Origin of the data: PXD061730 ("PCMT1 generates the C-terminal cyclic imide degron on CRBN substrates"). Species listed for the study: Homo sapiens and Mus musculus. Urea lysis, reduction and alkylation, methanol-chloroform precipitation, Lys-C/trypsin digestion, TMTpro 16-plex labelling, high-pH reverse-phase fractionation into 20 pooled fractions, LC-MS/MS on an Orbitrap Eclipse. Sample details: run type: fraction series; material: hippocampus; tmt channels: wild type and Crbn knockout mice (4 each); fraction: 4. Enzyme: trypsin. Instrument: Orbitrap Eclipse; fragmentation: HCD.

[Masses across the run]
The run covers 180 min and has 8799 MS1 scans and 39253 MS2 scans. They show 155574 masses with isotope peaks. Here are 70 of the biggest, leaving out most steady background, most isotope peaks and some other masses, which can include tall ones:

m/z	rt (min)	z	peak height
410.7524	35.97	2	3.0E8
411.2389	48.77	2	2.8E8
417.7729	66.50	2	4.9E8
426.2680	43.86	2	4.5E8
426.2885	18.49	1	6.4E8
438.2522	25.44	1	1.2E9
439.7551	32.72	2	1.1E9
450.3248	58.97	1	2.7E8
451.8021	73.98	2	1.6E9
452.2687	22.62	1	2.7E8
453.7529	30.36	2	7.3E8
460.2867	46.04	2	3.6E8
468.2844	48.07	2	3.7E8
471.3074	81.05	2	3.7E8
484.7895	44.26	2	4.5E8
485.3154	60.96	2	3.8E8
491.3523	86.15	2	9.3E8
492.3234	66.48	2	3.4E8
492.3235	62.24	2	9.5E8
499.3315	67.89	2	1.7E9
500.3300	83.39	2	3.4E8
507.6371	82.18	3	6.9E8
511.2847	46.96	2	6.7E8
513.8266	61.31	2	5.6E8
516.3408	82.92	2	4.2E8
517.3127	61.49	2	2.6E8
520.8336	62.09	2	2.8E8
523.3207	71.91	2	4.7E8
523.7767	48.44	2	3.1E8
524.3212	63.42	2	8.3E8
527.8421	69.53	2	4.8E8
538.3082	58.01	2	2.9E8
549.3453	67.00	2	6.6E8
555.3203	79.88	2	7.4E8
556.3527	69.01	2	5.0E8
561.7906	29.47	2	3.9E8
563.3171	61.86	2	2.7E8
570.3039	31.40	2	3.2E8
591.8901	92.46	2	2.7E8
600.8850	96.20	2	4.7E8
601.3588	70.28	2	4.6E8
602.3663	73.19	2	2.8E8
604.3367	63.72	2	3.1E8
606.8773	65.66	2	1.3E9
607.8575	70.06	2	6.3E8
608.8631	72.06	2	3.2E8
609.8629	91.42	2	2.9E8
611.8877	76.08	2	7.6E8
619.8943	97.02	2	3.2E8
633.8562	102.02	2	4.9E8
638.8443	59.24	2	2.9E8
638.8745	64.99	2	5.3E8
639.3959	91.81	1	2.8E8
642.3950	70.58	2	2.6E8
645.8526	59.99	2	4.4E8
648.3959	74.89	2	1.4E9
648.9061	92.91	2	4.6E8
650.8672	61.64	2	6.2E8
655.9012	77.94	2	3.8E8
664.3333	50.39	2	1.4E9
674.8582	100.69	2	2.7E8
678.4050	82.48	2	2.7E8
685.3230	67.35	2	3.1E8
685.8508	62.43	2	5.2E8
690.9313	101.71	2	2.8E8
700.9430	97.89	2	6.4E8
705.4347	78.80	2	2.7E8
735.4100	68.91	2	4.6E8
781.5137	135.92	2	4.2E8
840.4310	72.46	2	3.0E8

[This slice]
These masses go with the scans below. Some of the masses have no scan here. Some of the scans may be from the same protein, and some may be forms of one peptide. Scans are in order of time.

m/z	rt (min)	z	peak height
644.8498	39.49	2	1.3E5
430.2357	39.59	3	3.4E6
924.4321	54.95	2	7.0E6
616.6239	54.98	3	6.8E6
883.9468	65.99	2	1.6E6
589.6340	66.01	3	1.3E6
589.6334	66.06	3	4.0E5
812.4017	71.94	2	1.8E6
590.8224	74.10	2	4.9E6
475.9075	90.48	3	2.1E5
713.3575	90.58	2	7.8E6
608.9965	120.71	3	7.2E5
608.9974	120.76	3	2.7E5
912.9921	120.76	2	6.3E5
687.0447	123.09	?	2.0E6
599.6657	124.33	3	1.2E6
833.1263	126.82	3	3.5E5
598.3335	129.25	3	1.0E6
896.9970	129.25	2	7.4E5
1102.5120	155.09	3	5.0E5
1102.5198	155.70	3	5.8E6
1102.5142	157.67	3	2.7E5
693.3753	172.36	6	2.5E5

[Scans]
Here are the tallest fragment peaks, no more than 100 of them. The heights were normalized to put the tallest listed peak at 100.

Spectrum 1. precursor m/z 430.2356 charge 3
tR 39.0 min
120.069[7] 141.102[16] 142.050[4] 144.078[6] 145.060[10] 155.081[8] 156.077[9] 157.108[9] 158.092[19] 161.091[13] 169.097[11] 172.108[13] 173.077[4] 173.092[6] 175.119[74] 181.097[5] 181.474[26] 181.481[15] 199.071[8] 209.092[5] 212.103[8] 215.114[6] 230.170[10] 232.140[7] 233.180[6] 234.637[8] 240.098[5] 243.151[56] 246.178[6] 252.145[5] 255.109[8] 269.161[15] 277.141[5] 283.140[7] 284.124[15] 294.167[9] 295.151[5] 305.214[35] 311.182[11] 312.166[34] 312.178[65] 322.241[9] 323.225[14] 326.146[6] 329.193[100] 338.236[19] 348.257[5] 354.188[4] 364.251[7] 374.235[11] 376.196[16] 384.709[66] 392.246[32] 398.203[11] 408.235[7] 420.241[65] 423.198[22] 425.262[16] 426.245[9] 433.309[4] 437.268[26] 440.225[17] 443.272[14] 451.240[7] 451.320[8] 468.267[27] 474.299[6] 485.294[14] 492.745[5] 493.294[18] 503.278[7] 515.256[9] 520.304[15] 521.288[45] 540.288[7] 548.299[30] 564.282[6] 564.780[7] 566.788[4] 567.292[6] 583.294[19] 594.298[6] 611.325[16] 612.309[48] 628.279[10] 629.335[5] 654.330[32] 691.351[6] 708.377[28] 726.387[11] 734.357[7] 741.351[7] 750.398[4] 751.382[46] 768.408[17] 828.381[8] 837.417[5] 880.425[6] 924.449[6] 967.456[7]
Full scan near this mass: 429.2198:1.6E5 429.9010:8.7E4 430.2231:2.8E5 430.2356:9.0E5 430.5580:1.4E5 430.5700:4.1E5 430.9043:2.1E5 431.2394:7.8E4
Sequence: (+304.21)-SEPADRPGR
Match confidence: confident
Source protein: Microtubule-associated protein 1S (Map1s, Q8C052)
Explained peaks: 329.193 [y3]; 175.119 [y1]; 384.709 [y7²⁺]; 243.151 [y4²⁺]; 751.382 [y7-NH3]; 521.288 [b2]; 305.214 [intact tag]; 312.166 [y3-NH3]; 392.246 [b1]; 654.330 [y6-NH3]; 468.267 [y4-NH3]; 583.294 [y5-NH3]; 158.092 [y1-NH3]; 493.294 [a2]; 768.408 [y7]; 440.225 [y8-H2O²⁺]; 376.196 [y7-NH3²⁺]; 141.102 [int PA-CO]; 284.124 [int PAD]; 485.294 [y4]; 169.097 [int PA]; 311.182 [y3-H2O]; 157.108 [y1-H2O]; 155.081 [int PG]; 234.637 [y4-NH3²⁺]; 364.251 [a1]; 503.278 [b2-H2O]; 232.140 [y2]; 594.298 [int PADRPG]; 215.114 [y2-NH3]; 880.425 [y8-NH3]; 750.398 [y7-H2O]

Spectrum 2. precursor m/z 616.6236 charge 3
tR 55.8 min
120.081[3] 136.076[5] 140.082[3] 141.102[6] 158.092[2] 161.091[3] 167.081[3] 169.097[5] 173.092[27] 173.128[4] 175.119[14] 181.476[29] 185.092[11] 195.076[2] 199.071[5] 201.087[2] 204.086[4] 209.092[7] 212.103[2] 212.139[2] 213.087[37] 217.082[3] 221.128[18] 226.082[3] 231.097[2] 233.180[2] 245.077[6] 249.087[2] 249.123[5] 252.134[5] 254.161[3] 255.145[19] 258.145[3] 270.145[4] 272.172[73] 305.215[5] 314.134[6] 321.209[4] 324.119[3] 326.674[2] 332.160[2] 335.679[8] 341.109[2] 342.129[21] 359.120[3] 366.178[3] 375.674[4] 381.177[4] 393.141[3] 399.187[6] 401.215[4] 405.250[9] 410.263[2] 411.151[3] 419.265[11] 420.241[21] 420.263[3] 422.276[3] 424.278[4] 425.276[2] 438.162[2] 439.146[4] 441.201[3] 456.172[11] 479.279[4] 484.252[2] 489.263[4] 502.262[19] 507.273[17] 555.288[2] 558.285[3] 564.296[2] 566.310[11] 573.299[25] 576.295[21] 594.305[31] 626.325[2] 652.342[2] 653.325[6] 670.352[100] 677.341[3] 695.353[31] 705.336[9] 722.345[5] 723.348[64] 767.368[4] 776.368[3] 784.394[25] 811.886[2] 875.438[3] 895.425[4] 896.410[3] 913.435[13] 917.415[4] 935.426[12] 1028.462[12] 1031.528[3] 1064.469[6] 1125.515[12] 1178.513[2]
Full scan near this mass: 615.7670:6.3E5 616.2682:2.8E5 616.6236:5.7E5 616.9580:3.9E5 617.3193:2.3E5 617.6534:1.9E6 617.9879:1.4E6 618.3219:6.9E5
Sequence: (+304.21)-DSSEPDENPATEPR
Match confidence: confident
Source protein: Hepatic and glial cell adhesion molecule (Hepacam, Q640R3)
Explained peaks: 670.352 [y6]; 272.172 [y2]; 723.348 [b4]; 213.087 [int PD]; 594.305 [b3]; 695.353 [a4]; 173.092 [int AT]; 573.299 [y5]; 784.394 [y7]; 576.295 [b3-H2O]; 342.129 [int EPD]; 420.241 [b1]; 255.145 [y2-NH3]; 502.262 [y4]; 507.273 [b2]; 175.119 [y1]; 913.435 [y8]; 935.426 [b6]; 1028.462 [y9]; 1125.515 [y10]; 185.092 [int PD-CO]; 566.310 [a3]; 456.172 [int PDEN]; 705.336 [b4-H2O]; 335.679 [y6²⁺]; 245.077 [int DE]; 141.102 [int PA-CO]; 1064.469 [b7]; 399.187 [int PATE]; 653.325 [y6-NH3]; 314.134 [int SEP]; 169.097 [int PA]; 252.134 [int PAT-H2O]; 199.071 [int SE-H2O]; 305.215 [intact tag]; 270.145 [int PAT]; 489.263 [b2-H2O]; 895.425 [y8-H2O]; 401.215 [y3]; 917.415 [b6-H2O]; 767.368 [y7-NH3]; 479.279 [a2]; 896.410 [y8-NH3]; 324.119 [int EPD-H2O]; 254.161 [y2-H2O]; 359.120 [int DEN]; 217.082 [int SE]; 1178.513 [b8]; 652.342 [y6-H2O]; 341.109 [int DEN-H2O]; 212.103 [int NP]; 484.252 [y4-H2O]; 158.092 [y1-NH3]; 326.674 [y6-H2O²⁺]; 231.097 [int TE]; 555.288 [y5-H2O]

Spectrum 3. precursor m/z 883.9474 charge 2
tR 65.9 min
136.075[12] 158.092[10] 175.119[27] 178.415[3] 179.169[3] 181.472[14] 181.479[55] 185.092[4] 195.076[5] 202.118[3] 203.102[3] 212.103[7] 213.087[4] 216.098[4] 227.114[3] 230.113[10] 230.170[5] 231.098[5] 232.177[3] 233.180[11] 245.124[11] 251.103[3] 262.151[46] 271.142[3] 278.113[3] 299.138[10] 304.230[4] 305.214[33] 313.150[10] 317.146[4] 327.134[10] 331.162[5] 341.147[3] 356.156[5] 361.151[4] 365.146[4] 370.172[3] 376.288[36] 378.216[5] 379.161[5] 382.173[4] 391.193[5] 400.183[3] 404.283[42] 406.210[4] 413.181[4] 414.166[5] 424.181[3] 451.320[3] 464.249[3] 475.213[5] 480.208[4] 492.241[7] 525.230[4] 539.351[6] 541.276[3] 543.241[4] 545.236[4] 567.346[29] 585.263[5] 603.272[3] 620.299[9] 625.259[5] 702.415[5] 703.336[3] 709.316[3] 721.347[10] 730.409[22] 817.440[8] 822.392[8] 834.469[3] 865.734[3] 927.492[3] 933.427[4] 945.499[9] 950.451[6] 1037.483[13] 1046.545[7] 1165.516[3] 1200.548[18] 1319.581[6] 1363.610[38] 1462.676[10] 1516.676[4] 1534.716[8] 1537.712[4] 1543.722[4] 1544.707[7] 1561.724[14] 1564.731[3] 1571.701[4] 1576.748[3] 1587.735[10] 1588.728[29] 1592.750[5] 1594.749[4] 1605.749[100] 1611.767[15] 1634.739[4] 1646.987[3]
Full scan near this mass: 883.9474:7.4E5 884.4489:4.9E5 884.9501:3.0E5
Sequence: (+304.21)-VYYSQTTQTESR
Match confidence: confident
Source protein: ATP-sensitive inward rectifier potassium channel 10 (Kcnj10, Q9JM63)
Explained peaks: 262.151 [y2]; 404.283 [b1]; 1363.610 [y11]; 376.288 [a1]; 305.214 [intact tag]; 567.346 [b2]; 175.119 [y1]; 730.409 [b3]; 1200.548 [y10]; 1037.483 [y9]; 136.075 [imm Y]; 245.124 [y2-NH3]; 158.092 [y1-NH3]; 313.150 [int QTT-H2O]; 299.138 [int YY-CO]; 327.134 [int YY]; 230.113 [int QT]; 721.347 [y6]; 945.499 [b5]; 620.299 [y5]; 822.392 [y7]; 817.440 [b4]; 1046.545 [b6]; 492.241 [y4]; 212.103 [int QT-H2O]; 539.351 [a2]; 950.451 [y8]; 379.161 [int YSQ]; 331.162 [int QTT]; 391.193 [y3]; 702.415 [a3]; 475.213 [y4-NH3]; 231.098 [int TE]; 414.166 [int YYS]; 185.092 [int TT-H2O]; 213.087 [int TE-H2O]; 216.098 [int SQ]; 317.146 [int SQT]; 480.208 [int YSQT]; 933.427 [y8-NH3]; 361.151 [int YSQ-H2O]; 703.336 [y6-H2O]; 203.102 [int TT]; 603.272 [y5-NH3]; 927.492 [b5-H2O]; 202.118 [int QT-CO]; 251.103 [int YS]

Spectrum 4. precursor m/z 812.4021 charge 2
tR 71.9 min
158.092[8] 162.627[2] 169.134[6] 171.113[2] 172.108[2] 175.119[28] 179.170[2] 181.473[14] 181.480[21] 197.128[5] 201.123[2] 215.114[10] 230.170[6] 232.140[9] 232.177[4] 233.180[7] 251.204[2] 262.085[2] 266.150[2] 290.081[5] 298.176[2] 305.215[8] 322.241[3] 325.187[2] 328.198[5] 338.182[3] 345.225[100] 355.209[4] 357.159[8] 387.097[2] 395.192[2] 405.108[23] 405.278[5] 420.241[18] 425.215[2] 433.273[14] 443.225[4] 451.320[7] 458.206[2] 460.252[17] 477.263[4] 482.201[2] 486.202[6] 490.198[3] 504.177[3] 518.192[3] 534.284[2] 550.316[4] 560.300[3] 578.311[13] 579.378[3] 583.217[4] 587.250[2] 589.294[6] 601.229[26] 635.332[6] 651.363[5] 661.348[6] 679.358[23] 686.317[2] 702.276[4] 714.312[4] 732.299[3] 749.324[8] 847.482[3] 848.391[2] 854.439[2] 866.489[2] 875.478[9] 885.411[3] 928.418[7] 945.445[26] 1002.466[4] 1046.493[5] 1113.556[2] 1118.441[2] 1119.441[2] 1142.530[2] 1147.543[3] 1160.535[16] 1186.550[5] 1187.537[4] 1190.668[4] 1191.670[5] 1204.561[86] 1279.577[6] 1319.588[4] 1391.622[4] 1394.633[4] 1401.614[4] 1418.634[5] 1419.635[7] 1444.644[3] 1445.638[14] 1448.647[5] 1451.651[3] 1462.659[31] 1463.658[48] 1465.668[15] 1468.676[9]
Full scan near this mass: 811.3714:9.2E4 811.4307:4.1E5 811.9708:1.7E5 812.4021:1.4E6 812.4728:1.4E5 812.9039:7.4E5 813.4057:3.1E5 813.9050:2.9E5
Sequence: (+304.21)-DGTTPVC(+57.02)EDIGR
Match confidence: confident
Source protein: Cytochrome b-c1 complex subunit 1, mitochondrial (Uqcrc1, Q9CZ13)
Explained peaks: 345.225 [y3]; 1204.561 [y11]; 175.119 [y1]; 945.445 [y8]; 601.229 [int PVC(+57.02)ED]; 405.108 [int C(+57.02)ED]; 679.358 [b4]; 420.241 [b1]; 460.252 [y4]; 578.311 [b3]; 215.114 [y2-NH3]; 875.478 [b6]; 232.140 [y2]; 158.092 [y1-NH3]; 357.159 [int PVC(+57.02)]; 305.215 [intact tag]; 749.324 [y6]; 928.418 [y8-NH3]; 486.202 [int PVC(+57.02)E]; 589.294 [y5]; 1279.577 [b9]; 661.348 [b4-H2O]; 169.134 [int PV-CO]; 651.363 [a4]; 197.128 [int PV]; 1046.493 [y9]; 328.198 [y3-NH3]; 1186.550 [y11-H2O]; 290.081 [int C(+57.02)E]; 477.263 [b2]; 714.312 [int PVC(+57.02)EDI]; 443.225 [y4-NH3]; 550.316 [a3]; 1187.537 [y11-NH3]; 732.299 [y6-NH3]; 1147.543 [y10]; 504.177 [int VC(+57.02)ED]; 518.192 [int C(+57.02)EDI]; 847.482 [a6]; 560.300 [b3-H2O]; 387.097 [int C(+57.02)ED-H2O]; 848.391 [y7]; 298.176 [int TPV]; 171.113 [int IG]; 458.206 [int TPVC(+57.02)]; 262.085 [int C(+57.02)E-CO]

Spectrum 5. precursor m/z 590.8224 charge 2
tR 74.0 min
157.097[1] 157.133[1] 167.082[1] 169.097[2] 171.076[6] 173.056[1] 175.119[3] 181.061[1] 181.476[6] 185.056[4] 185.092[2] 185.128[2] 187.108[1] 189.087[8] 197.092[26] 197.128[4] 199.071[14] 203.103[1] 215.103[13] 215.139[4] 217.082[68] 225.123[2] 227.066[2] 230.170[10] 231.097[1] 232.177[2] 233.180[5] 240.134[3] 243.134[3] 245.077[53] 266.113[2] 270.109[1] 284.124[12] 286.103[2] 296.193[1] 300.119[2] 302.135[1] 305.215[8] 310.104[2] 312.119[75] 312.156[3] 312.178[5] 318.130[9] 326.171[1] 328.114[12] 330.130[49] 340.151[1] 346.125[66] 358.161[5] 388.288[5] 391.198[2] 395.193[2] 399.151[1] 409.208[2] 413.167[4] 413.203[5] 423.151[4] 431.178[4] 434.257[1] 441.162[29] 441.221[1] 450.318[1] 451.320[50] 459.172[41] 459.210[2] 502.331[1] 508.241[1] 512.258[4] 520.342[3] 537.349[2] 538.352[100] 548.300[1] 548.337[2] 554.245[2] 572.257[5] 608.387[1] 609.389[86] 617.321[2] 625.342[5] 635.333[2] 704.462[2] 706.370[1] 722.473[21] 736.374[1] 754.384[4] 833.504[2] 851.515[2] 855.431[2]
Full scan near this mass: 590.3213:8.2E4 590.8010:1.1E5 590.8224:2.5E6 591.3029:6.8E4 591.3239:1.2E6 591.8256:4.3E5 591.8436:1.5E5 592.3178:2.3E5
Sequence: (+42.01)-ATDELASK(+304.21)
Match confidence: confident
Source protein: EF-hand domain-containing protein D2 (Efhd2, Q9D8Y0)
Explained peaks: 538.352 [y2]; 609.389 [y3]; 312.119 [b3-H2O]; 217.082 [int TD]; 346.125 [int TDE]; 245.077 [int DE]; 451.320 [y1]; 330.130 [b3]; 459.172 [b4]; 441.162 [b4-H2O]; 197.092 [b2-H2O]; 722.473 [y4]; 199.071 [int TD-H2O]; 215.103 [b2]; 328.114 [int TDE-H2O]; 305.215 [intact tag]; 189.087 [int TD-CO]; 572.257 [b5]; 358.161 [int DEL]; 215.139 [int EL-CO]; 431.178 [a4]; 520.342 [y2-H2O]; 243.134 [int EL]; 851.515 [y5]; 459.210 [int TDEL]; 227.066 [int DE-H2O]; 704.462 [y4-H2O]; 833.504 [y5-H2O]; 225.123 [int EL-H2O]; 554.245 [b5-H2O]; 185.128 [int LA]; 302.135 [a3]; 187.108 [a2]; 340.151 [int DEL-H2O]; 157.133 [int LA-CO]

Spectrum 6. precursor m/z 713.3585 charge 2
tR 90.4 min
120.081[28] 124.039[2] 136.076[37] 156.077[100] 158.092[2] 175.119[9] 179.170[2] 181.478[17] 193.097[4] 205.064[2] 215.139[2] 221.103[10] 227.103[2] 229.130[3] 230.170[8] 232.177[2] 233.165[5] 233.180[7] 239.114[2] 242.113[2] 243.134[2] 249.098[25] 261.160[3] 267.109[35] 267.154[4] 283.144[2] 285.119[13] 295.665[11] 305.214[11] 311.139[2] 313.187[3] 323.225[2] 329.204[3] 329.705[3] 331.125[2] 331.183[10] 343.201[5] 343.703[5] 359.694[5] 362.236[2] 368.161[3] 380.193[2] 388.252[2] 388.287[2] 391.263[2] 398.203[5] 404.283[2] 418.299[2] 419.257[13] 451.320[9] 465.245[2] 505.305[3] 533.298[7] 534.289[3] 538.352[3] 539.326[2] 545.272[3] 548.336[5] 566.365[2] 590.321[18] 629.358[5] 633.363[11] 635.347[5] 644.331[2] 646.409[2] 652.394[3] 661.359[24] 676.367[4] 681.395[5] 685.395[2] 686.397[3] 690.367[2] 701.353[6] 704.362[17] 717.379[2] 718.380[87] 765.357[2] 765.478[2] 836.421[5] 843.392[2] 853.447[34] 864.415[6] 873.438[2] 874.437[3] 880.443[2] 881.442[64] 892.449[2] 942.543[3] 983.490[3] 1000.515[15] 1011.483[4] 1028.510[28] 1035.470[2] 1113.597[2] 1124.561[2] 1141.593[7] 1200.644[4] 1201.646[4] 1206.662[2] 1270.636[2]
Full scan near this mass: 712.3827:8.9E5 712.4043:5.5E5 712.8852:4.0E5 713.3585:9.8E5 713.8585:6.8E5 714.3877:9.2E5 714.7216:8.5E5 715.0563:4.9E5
Sequence: (+304.21)-NNGAGYFLEH
Match confidence: confident
Source protein: Cytochrome b-c1 complex subunit 1, mitochondrial (Uqcrc1, Q9CZ13)
Explained peaks: 156.077 [y1]; 718.380 [b5]; 881.442 [b6]; 136.076 [imm Y]; 267.109 [y2-H2O]; 853.447 [a6]; 1028.510 [b7]; 120.081 [imm F]; 661.359 [b4]; 590.321 [b3]; 1000.515 [a7]; 285.119 [y2]; 419.257 [b1]; 633.363 [a4]; 305.214 [intact tag]; 1141.593 [b8]; 533.298 [b2]; 864.415 [b6-NH3]; 701.353 [b5-NH3]; 398.203 [y3]; 233.165 [int FL-CO]; 1011.483 [b7-NH3]; 505.305 [a2]; 261.160 [int FL]; 545.272 [y4]; 368.161 [int GYF]; 1270.636 [b9]; 283.144 [int YF-CO]; 311.139 [int YF]; 765.357 [y6]; 1113.597 [a8]; 215.139 [int LE-CO]; 380.193 [y3-H2O]; 391.263 [a1]; 243.134 [int LE]; 1124.561 [b8-NH3]; 644.331 [b4-NH3]

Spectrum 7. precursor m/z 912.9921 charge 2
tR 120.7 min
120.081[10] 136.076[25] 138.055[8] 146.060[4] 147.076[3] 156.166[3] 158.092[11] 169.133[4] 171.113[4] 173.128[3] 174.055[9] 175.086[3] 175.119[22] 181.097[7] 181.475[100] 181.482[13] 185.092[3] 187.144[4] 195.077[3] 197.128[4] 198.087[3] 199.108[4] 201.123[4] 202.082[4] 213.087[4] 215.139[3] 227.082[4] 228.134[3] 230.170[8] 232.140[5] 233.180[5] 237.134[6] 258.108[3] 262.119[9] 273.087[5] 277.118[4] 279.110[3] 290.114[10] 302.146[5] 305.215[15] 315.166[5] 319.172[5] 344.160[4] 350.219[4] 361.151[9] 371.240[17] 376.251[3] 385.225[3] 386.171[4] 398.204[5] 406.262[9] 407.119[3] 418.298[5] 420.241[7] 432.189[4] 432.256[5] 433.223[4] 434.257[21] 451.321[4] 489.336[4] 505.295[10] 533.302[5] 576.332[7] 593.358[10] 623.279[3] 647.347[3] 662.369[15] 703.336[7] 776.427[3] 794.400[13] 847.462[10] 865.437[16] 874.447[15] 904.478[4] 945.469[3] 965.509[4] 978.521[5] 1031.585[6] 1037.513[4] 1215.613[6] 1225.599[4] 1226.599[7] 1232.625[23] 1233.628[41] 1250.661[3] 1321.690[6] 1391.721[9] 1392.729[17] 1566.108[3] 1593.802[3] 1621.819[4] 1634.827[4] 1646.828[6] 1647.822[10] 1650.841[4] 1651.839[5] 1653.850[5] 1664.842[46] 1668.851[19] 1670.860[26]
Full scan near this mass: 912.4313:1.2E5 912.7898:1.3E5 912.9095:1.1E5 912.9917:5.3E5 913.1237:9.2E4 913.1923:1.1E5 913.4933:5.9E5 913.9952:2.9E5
Sequence: (+304.21)-EAAW(+31.99)AISNLTISGR
Match confidence: fairly confident
Source protein: Importin subunit alpha-3 (Kpna4, O35343) (or a close relative)
Explained peaks: 1232.625 [y11-NH3]; 175.119 [y1]; 434.257 [b1]; 865.437 [b5]; 305.215 [intact tag]; 794.400 [b4]; 158.092 [y1-NH3]; 505.295 [b2]; 847.462 [y8]; 1391.721 [y13]; 406.262 [a1]; 361.151 [int AAW(+31.99)]; 576.332 [b3]; 1031.585 [y10]; 302.146 [y3-NH3]; 319.172 [y3]; 315.166 [int ISN]; 978.521 [b6]; 232.140 [y2]; 533.302 [y5]; 432.256 [y4]; 432.189 [int AAW(+31.99)A]; 904.478 [precursor-NH3²⁺]

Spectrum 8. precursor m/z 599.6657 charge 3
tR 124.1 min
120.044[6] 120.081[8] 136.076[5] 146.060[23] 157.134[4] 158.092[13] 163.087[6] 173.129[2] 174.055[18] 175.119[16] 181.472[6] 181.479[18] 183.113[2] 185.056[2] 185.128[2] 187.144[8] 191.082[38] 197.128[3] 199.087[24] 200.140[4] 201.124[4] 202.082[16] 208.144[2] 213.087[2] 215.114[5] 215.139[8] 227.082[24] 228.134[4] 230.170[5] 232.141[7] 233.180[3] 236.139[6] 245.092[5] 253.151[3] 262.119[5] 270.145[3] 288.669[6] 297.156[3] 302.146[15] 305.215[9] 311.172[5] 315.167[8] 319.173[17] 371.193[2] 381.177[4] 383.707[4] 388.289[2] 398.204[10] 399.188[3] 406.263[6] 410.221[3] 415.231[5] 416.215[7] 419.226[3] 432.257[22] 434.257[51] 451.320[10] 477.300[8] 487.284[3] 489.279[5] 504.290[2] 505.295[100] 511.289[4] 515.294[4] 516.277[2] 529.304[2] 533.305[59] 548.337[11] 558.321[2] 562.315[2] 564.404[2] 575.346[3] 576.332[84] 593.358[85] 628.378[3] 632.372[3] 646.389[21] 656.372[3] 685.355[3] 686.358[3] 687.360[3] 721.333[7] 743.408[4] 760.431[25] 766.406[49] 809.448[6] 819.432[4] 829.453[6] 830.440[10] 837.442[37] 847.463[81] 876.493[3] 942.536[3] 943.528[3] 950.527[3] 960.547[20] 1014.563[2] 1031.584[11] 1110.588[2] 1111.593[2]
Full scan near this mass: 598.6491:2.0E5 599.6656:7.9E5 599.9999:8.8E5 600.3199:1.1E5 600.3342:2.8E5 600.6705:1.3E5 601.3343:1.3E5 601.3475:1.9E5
Relative to scan 7, the neutral mass is about 27.99 Da lighter. Recurring here: that scan's b3, y1, y2, y3, y4, y5, y8 and y10. Shifted by that mass: scan 7's b4 to 766.406, b5 to 837.442, b6 to 950.527.
Sequence: (+304.21)-EAAW(+3.99)AISNLTISGR
Match confidence: fairly confident
Source protein: Importin subunit alpha-3 (Kpna4, O35343) (or a close relative)
Explained peaks: 505.295 [b2]; 576.332 [b3]; 847.463 [y8]; 533.305 [y5]; 434.257 [b1]; 766.406 [b4]; 837.442 [b5]; 760.431 [y7]; 432.257 [y4]; 646.389 [y6]; 960.547 [y9]; 319.173 [y3]; 175.119 [y1]; 202.082 [int SN]; 302.146 [y3-NH3]; 158.092 [y1-NH3]; 548.337 [a3]; 1031.584 [y10]; 830.440 [y8-NH3]; 305.215 [intact tag]; 477.300 [a2]; 315.167 [int ISN]; 187.144 [int LT-CO]; 215.139 [int LT]; 232.141 [y2]; 416.215 [int SNLT]; 829.453 [y8-H2O]; 406.263 [a1]; 809.448 [a5]; 215.114 [y2-NH3]; 415.231 [y4-NH3]; 262.119 [int AW(+3.99)]; 515.294 [y5-H2O]; 228.134 [int NL]; 819.432 [b5-H2O]; 201.124 [int IS]; 157.134 [int AI-CO]; 200.140 [int NL-CO]; 743.408 [y7-NH3]; 487.284 [b2-H2O]; 950.527 [b6]; 943.528 [y9-NH3]; 297.156 [int ISN-H2O]; 942.536 [y9-H2O]; 197.128 [int LT-H2O]; 628.378 [y6-H2O]; 183.113 [int IS-H2O]; 1014.563 [y10-NH3]; 516.277 [y5-NH3]; 558.321 [b3-H2O]; 173.129 [int IS-CO]; 185.128 [int AI]

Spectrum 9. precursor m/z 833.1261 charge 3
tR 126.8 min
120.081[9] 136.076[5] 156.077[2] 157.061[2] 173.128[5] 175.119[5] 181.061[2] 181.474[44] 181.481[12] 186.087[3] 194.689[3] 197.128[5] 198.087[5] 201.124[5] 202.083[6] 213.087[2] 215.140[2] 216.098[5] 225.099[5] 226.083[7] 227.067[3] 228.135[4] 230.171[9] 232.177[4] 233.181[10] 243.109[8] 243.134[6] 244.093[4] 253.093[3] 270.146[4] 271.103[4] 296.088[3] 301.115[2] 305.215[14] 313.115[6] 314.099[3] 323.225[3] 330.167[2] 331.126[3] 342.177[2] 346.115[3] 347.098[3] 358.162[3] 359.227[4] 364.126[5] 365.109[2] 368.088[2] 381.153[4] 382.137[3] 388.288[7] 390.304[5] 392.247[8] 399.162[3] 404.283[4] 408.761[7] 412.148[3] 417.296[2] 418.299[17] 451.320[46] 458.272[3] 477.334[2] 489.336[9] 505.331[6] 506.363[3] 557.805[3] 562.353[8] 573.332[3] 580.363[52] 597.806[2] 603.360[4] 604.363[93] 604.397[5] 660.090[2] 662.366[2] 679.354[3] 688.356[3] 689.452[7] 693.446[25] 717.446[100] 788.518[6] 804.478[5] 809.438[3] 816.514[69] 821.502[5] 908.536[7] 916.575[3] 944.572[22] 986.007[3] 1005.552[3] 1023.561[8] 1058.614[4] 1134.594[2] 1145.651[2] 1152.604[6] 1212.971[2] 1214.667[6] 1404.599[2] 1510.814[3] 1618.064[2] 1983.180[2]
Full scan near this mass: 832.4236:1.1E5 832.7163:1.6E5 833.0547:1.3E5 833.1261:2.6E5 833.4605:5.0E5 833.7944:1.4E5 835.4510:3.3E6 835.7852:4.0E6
Sequence: (+304.21)-LADIVQNSSLEDSQIEK(+304.21)
Match confidence: confident
Source protein: Cytochrome b-c1 complex subunit 1, mitochondrial (Uqcrc1, Q9CZ13)
Explained peaks: 717.446 [b4]; 604.363 [b3]; 816.514 [b5]; 580.363 [y2]; 451.320 [y1]; 693.446 [y3]; 944.572 [b6]; 418.299 [b1]; 305.215 [intact tag]; 489.336 [b2]; 243.109 [int QN]; 1023.561 [y6]; 562.353 [y2-H2O]; 689.452 [a4]; 908.536 [y5]; 1152.604 [y7]; 1214.667 [b9-H2O]; 202.083 [int NS]; 313.115 [int DSQ-H2O]; 243.134 [int LE]; 788.518 [a5]; 201.124 [int SL]; 198.087 [int SQ-H2O]; 216.098 [int SQ]; 804.478 [y4-NH3]; 390.304 [a1]; 821.502 [y4]; 173.128 [int SL-CO]; 228.135 [int VQ]; 1058.614 [b7]; 916.575 [a6]; 358.162 [int LED]; 1005.552 [y6-H2O]; 331.126 [int DSQ]; 1145.651 [b8]; 215.140 [int LE-CO]; 1134.594 [y7-H2O]; 330.167 [int SLE]; 342.177 [int VQN]

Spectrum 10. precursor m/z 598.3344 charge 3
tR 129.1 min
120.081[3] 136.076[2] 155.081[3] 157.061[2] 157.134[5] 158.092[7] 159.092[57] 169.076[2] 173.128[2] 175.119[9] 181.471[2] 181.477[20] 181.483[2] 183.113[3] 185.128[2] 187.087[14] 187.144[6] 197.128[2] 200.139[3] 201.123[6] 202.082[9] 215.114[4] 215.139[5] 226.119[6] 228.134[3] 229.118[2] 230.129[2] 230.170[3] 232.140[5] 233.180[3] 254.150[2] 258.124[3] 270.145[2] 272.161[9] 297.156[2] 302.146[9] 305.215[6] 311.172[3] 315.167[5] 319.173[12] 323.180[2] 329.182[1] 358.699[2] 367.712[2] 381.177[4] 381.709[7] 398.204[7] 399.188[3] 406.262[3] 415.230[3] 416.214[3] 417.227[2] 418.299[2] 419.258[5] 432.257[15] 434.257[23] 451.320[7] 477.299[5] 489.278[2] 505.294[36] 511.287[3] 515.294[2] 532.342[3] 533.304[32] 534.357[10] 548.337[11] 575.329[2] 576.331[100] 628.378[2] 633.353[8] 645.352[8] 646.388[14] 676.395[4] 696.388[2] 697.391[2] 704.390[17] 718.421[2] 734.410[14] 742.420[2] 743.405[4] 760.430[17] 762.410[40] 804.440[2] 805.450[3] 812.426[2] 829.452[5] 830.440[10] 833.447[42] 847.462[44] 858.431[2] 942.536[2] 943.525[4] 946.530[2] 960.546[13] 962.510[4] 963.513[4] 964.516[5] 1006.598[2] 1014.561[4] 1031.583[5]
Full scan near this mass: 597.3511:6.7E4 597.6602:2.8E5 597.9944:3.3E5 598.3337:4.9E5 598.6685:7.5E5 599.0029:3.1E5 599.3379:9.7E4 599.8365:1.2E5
Relative to scan 8, the neutral mass is about 3.99 Da lighter. Shared peaks include scan 8's y3, y4, y5, y6, y7, y8, y9 and y10. Shifted by that mass: that scan's b4 to 762.410, b5 to 833.447, b6 to 946.530.
Sequence: (+304.21)-EAAWAISNLTISGR
Match confidence: confident
Source protein: Importin subunit alpha-3 (Kpna4, O35343) (or a close relative)
Explained peaks: 576.331 [b3]; 159.092 [imm W]; 847.462 [y8]; 833.447 [b5]; 762.410 [b4]; 505.294 [b2]; 533.304 [y5]; 434.257 [b1]; 760.430 [y7]; 432.257 [y4]; 734.410 [a4]; 646.388 [y6]; 960.546 [y9]; 319.173 [y3]; 548.337 [a3]; 830.440 [y8-NH3]; 175.119 [y1]; 302.146 [y3-NH3]; 202.082 [int SN]; 272.161 [int AIS]; 158.092 [y1-NH3]; 305.215 [intact tag]; 187.144 [int LT-CO]; 201.123 [int IS]; 157.134 [int AI-CO]; 315.167 [int ISN]; 1031.583 [y10]; 232.140 [y2]; 829.452 [y8-H2O]; 477.299 [a2]; 215.139 [int LT]; 943.525 [y9-NH3]; 743.405 [y7-NH3]; 215.114 [y2-NH3]; 1014.561 [y10-NH3]; 228.134 [int NL]; 311.172 [int NLT-H2O]; 416.214 [int SNLT]; 200.139 [int NL-CO]; 805.450 [a5]; 258.124 [int AW]; 406.262 [a1]; 183.113 [int IS-H2O]; 415.230 [y4-NH3]; 254.150 [int AIS-H2O]; 946.530 [b6]; 297.156 [int ISN-H2O]; 742.420 [y7-H2O]; 230.129 [int AW-CO]; 173.128 [int IS-CO]; 515.294 [y5-H2O]; 197.128 [int LT-H2O]; 628.378 [y6-H2O]; 942.536 [y9-H2O]; 185.128 [int AI]; 329.182 [int NLT]

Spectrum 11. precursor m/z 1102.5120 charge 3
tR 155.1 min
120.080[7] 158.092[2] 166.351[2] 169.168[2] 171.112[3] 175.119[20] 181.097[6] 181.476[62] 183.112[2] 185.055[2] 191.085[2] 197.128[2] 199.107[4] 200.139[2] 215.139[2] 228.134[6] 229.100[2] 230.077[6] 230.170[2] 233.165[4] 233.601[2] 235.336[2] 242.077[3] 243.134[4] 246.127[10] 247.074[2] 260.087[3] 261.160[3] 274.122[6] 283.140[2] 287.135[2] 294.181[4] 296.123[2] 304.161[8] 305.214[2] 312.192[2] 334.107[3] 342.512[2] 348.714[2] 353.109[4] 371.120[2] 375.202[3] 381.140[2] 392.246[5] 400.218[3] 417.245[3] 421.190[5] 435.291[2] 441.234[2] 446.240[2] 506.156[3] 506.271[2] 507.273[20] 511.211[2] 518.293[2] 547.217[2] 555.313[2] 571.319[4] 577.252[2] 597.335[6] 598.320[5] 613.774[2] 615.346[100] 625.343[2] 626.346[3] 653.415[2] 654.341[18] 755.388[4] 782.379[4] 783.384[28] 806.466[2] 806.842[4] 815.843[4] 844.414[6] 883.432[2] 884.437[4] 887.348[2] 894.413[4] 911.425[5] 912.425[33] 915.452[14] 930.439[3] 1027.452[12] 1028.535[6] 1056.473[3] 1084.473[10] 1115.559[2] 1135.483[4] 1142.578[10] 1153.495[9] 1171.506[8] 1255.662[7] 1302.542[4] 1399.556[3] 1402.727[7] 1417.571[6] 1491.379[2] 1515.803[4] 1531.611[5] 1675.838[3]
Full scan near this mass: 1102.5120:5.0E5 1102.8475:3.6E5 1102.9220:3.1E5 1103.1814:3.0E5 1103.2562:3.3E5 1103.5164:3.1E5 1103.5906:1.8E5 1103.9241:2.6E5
Sequence: (+304.21)-SDFEEN(+0.98)GSMDNVC(+57.02)LFLNLANDPTIER
Match confidence: confident
Source protein: V-type proton ATPase subunit B, brain isoform (Atp6v1b2, P62814)
Explained peaks: 615.346 [y5]; 912.425 [b5]; 783.384 [b4]; 175.119 [y1]; 507.273 [b2]; 654.341 [b3]; 915.452 [y8]; 1027.452 [b6]; 1142.578 [y10]; 246.127 [int C(+57.02)L-CO]; 1084.473 [b7]; 1153.495 [b8-H2O]; 1171.506 [b8]; 304.161 [y2]; 1255.662 [y11]; 120.080 [imm F]; 1402.727 [y12]; 1028.535 [y9]; 274.122 [int C(+57.02)L]; 844.414 [y7]; 228.134 [int LN]; 1417.571 [b10]; 181.097 [int PT-H2O]; 230.077 [int DN]; 597.335 [y5-H2O]; 598.320 [y5-NH3]; 1531.611 [b11]; 421.190 [int C(+57.02)LF]; 392.246 [b1]; 233.165 [int LF-CO]; 294.181 [int PTI-H2O]; 755.388 [a4]; 199.107 [int PT]; 243.134 [int IE]; 1302.542 [b9]; 1515.803 [y13]; 894.413 [b5-H2O]; 884.437 [a5]; 334.107 [int SMD]; 626.346 [a3]; 242.077 [int N(+0.98)GS-H2O]; 400.218 [y3-NH3]; 260.087 [int N(+0.98)GS]; 261.160 [int LF]; 375.202 [int FLN]; 417.245 [y3]; 1675.838 [y14]; 1056.473 [a7]; 1399.556 [b10-H2O]; 171.112 [int PT-CO]; 197.128 [int TI-H2O]; 287.135 [y2-NH3]; 441.234 [int PTIE]; 312.192 [int PTI]; 215.139 [int TI]; 305.214 [intact tag]; 247.074 [int MD]; 518.293 [y4]; 200.139 [int LN-CO]; 158.092 [y1-NH3]

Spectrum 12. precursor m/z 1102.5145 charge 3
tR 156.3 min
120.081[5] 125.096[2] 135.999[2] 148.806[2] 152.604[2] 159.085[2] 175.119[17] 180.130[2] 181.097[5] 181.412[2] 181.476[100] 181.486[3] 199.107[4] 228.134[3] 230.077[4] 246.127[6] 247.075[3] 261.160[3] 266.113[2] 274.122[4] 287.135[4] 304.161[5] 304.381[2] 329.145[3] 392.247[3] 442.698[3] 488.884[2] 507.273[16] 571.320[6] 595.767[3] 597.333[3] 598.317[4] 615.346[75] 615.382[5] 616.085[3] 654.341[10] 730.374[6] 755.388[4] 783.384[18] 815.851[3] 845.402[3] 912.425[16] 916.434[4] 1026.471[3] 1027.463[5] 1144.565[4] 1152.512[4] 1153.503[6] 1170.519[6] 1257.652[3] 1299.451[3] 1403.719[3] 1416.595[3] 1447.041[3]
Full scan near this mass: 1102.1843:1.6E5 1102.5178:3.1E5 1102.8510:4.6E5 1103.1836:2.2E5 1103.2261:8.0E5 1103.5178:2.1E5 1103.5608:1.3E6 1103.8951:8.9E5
Same precursor as scan 11. A modification may sit on another residue here, which would move the fragments between the two sites. Shared peaks include scan 11's b1, b2, b3, b4, b5, y1, y2 and y5.
Sequence: (+304.21)-SDFEENGSMDNVC(+57.02)LFLNLAN(+0.98)DPTIER
Match confidence: confident
Source protein: V-type proton ATPase subunit B, brain isoform (Atp6v1b2, P62814)
Explained peaks: 615.346 [y5]; 783.384 [b4]; 175.119 [y1]; 507.273 [b2]; 912.425 [b5]; 654.341 [b3]; 1153.503 [b8-NH3]; 1170.519 [b8]; 246.127 [int C(+57.02)L-CO]; 730.374 [y6]; 120.081 [imm F]; 181.097 [int PT-H2O]; 304.161 [y2]; 274.122 [int C(+57.02)L]; 916.434 [y8]; 755.388 [a4]; 199.107 [int PT]; 1152.512 [b8-H2O]; 230.077 [int DN]; 598.317 [y5-NH3]; 287.135 [y2-NH3]; 392.247 [b1]; 597.333 [y5-H2O]; 1026.471 [b6]; 228.134 [int LN]; 329.145 [int DNV]; 1403.719 [y12]; 845.402 [y7]; 261.160 [int LF]; 1416.595 [b10]; 247.075 [int MD]

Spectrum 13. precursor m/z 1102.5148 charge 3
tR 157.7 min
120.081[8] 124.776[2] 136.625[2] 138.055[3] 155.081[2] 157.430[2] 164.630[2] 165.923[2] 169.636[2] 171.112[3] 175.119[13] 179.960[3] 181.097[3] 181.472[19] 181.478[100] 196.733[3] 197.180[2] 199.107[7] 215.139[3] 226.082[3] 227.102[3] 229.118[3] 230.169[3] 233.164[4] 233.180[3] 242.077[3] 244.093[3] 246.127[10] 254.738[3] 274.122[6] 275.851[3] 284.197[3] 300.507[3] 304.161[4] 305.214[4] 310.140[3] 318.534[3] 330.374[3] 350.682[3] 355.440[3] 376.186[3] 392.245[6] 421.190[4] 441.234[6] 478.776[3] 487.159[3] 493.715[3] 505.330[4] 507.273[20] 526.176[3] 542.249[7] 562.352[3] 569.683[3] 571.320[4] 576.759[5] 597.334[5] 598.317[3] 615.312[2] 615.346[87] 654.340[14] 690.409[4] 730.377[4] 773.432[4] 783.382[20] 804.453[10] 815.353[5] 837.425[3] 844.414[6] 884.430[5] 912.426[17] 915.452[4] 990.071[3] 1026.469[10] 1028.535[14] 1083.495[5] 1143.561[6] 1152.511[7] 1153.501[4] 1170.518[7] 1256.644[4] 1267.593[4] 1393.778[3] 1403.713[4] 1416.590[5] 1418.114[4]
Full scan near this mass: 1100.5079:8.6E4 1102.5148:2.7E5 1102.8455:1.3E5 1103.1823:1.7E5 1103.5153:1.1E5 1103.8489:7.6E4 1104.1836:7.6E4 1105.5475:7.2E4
Same precursor as scan 12. A modification may sit on another residue here, which would move the fragments between the two sites. The peaks in common include that scan's b6, b8, b10, y1, y2, y5, y6 and y12.
Sequence: (+304.21)-SDFEENGSMDNVC(+57.02)LFLN(+0.98)LANDPTIER
Match confidence: confident
Source protein: V-type proton ATPase subunit B, brain isoform (Atp6v1b2, P62814)
Explained peaks: 615.346 [y5]; 507.273 [b2]; 783.382 [b4]; 912.426 [b5]; 654.340 [b3]; 1028.535 [y9]; 175.119 [y1]; 1026.469 [b6]; 246.127 [int C(+57.02)L-CO]; 120.081 [imm F]; 1152.511 [b8-H2O]; 199.107 [int PT]; 1170.518 [b8]; 274.122 [int C(+57.02)L]; 392.245 [b1]; 844.414 [y7]; 1143.561 [y10]; 441.234 [int PTIE]; 884.430 [a5]; 597.334 [y5-H2O]; 1416.590 [b10]; 1083.495 [b7]; 1403.713 [y12]; 421.190 [int C(+57.02)LF]; 305.214 [intact tag]; 915.452 [y8]; 304.161 [y2]; 1256.644 [y11]; 1153.501 [b8-NH3]; 730.377 [y6]; 244.093 [int EN]; 181.097 [int PT-H2O]; 598.317 [y5-NH3]; 215.139 [int TI]; 229.118 [int LN(+0.98)]; 376.186 [int FLN(+0.98)]; 226.082 [int EN-H2O]; 171.112 [int PT-CO]

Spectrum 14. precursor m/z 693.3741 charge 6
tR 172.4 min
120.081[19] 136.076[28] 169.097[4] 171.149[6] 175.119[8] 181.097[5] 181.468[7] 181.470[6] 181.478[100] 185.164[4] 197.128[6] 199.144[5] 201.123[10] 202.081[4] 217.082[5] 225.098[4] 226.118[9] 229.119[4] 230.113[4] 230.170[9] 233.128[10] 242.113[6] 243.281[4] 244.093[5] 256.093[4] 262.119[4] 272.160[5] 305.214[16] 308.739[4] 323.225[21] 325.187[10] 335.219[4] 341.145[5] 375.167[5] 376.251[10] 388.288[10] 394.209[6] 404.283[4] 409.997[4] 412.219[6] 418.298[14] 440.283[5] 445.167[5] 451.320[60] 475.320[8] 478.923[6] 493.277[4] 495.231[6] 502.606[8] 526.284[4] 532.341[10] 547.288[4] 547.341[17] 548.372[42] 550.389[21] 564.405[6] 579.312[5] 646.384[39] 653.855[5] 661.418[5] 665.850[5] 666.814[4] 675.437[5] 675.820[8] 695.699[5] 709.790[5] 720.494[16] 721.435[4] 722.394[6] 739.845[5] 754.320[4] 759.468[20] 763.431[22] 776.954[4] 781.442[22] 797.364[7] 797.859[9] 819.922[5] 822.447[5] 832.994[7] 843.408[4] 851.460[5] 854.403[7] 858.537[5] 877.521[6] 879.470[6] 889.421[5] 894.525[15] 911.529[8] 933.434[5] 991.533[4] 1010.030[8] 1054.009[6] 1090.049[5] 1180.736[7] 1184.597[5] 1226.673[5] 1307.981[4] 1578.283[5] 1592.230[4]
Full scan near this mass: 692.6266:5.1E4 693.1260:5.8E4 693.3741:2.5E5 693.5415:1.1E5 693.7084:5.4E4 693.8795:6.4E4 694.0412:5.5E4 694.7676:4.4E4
Sequence: (+304.21)-AVGNIVTGTDEQTQVVLN(+0.98)C(+57.02)DALSHFPALLTHPK(+304.21)
Match confidence: tentative
Also possible: (+304.21)-AVGNIVTGTDEQTQVVLNC(+57.02)DALSHFPALLTHPK(+304.21) picked at isotope +1 (doubtful); (+304.21)-AVGNIVTGTDEQ(+0.98)TQVVLNC(+57.02)DALSHFPALLTHPK(+304.21) (doubtful); (+304.21)-AVGNIVTGTDEQTQ(+0.98)VVLNC(+57.02)DALSHFPALLTHPK(+304.21) (doubtful)
Source protein: Importin subunit alpha-3 (Kpna4, O35343)
Explained peaks (first sequence): 451.320 [y1]; 548.372 [y2]; 646.384 [b4]; 759.468 [b5]; 120.081 [imm F]; 305.214 [intact tag]; 532.341 [b3]; 376.251 [b1]; 475.320 [b2]; 1180.736 [y8]; 832.994 [y12²⁺]; 440.283 [int QVVL]; 858.537 [b6]; 272.160 [int ALS]

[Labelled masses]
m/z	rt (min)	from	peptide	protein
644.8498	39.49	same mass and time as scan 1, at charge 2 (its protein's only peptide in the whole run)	(+304.21)-SEPADRPGR	Map1s (rests on one peptide)
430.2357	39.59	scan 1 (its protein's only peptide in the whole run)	(+304.21)-SEPADRPGR	Map1s (rests on one peptide)
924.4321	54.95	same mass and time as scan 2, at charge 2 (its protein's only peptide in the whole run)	(+304.21)-DSSEPDENPATEPR	Hepacam (rests on one peptide)
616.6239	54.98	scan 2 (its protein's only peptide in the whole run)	(+304.21)-DSSEPDENPATEPR	Hepacam (rests on one peptide)
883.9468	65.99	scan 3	(+304.21)-VYYSQTTQTESR	Kcnj10
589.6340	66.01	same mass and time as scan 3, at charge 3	(+304.21)-VYYSQTTQTESR	Kcnj10
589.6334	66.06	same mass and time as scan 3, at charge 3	(+304.21)-VYYSQTTQTESR	Kcnj10
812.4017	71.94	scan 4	(+304.21)-DGTTPVC(+57.02)EDIGR	Uqcrc1
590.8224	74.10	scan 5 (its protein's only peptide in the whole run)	(+42.01)-ATDELASK(+304.21)	Efhd2 (rests on one peptide)
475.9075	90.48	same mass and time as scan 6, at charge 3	(+304.21)-NNGAGYFLEH	Uqcrc1
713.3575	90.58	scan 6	(+304.21)-NNGAGYFLEH	Uqcrc1
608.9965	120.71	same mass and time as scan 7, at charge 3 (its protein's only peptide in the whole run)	(+304.21)-EAAW(+31.99)AISNLTISGR	Kpna4 (or a close relative) (rests on one peptide)
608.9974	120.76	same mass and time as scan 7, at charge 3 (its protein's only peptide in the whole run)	(+304.21)-EAAW(+31.99)AISNLTISGR	Kpna4 (or a close relative) (rests on one peptide)
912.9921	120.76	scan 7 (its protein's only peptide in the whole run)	(+304.21)-EAAW(+31.99)AISNLTISGR	Kpna4 (or a close relative) (rests on one peptide)
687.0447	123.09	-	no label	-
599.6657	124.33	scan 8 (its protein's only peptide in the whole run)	(+304.21)-EAAW(+3.99)AISNLTISGR	Kpna4 (or a close relative) (rests on one peptide)
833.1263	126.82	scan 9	(+304.21)-LADIVQNSSLEDSQIEK(+304.21)	Uqcrc1
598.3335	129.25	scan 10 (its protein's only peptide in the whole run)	(+304.21)-EAAWAISNLTISGR	Kpna4 (or a close relative) (rests on one peptide)
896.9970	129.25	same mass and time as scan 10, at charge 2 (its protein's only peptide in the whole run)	(+304.21)-EAAWAISNLTISGR	Kpna4 (or a close relative) (rests on one peptide)
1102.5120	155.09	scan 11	(+304.21)-SDFEEN(+0.98)GSMDNVC(+57.02)LFLNLANDPTIER	Atp6v1b2
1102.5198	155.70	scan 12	(+304.21)-SDFEENGSMDNVC(+57.02)LFLNLAN(+0.98)DPTIER	Atp6v1b2
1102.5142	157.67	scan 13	(+304.21)-SDFEENGSMDNVC(+57.02)LFLN(+0.98)LANDPTIER	Atp6v1b2
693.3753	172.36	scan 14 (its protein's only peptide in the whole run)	(+304.21)-AVGNIVTGTDEQTQVVLN(+0.98)C(+57.02)DALSHFPALLTHPK(+304.21) (uncertain)	Kpna4 (rests on one peptide)

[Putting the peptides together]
- Scans 4, 6 and 9: 3 peptides of Cytochrome b-c1 complex subunit 1, mitochondrial (Uqcrc1, Q9CZ13). These scans cover residues 86-95, 147-163 and 404-415 of its 480 residues.
- Scans 7, 8, 10 and 14: 2 peptides of Importin subunit alpha-3 (Kpna4, O35343). These scans cover residues 307-339 and 387-400 of its 521 residues. 1 of the peptides could also come from a close relative.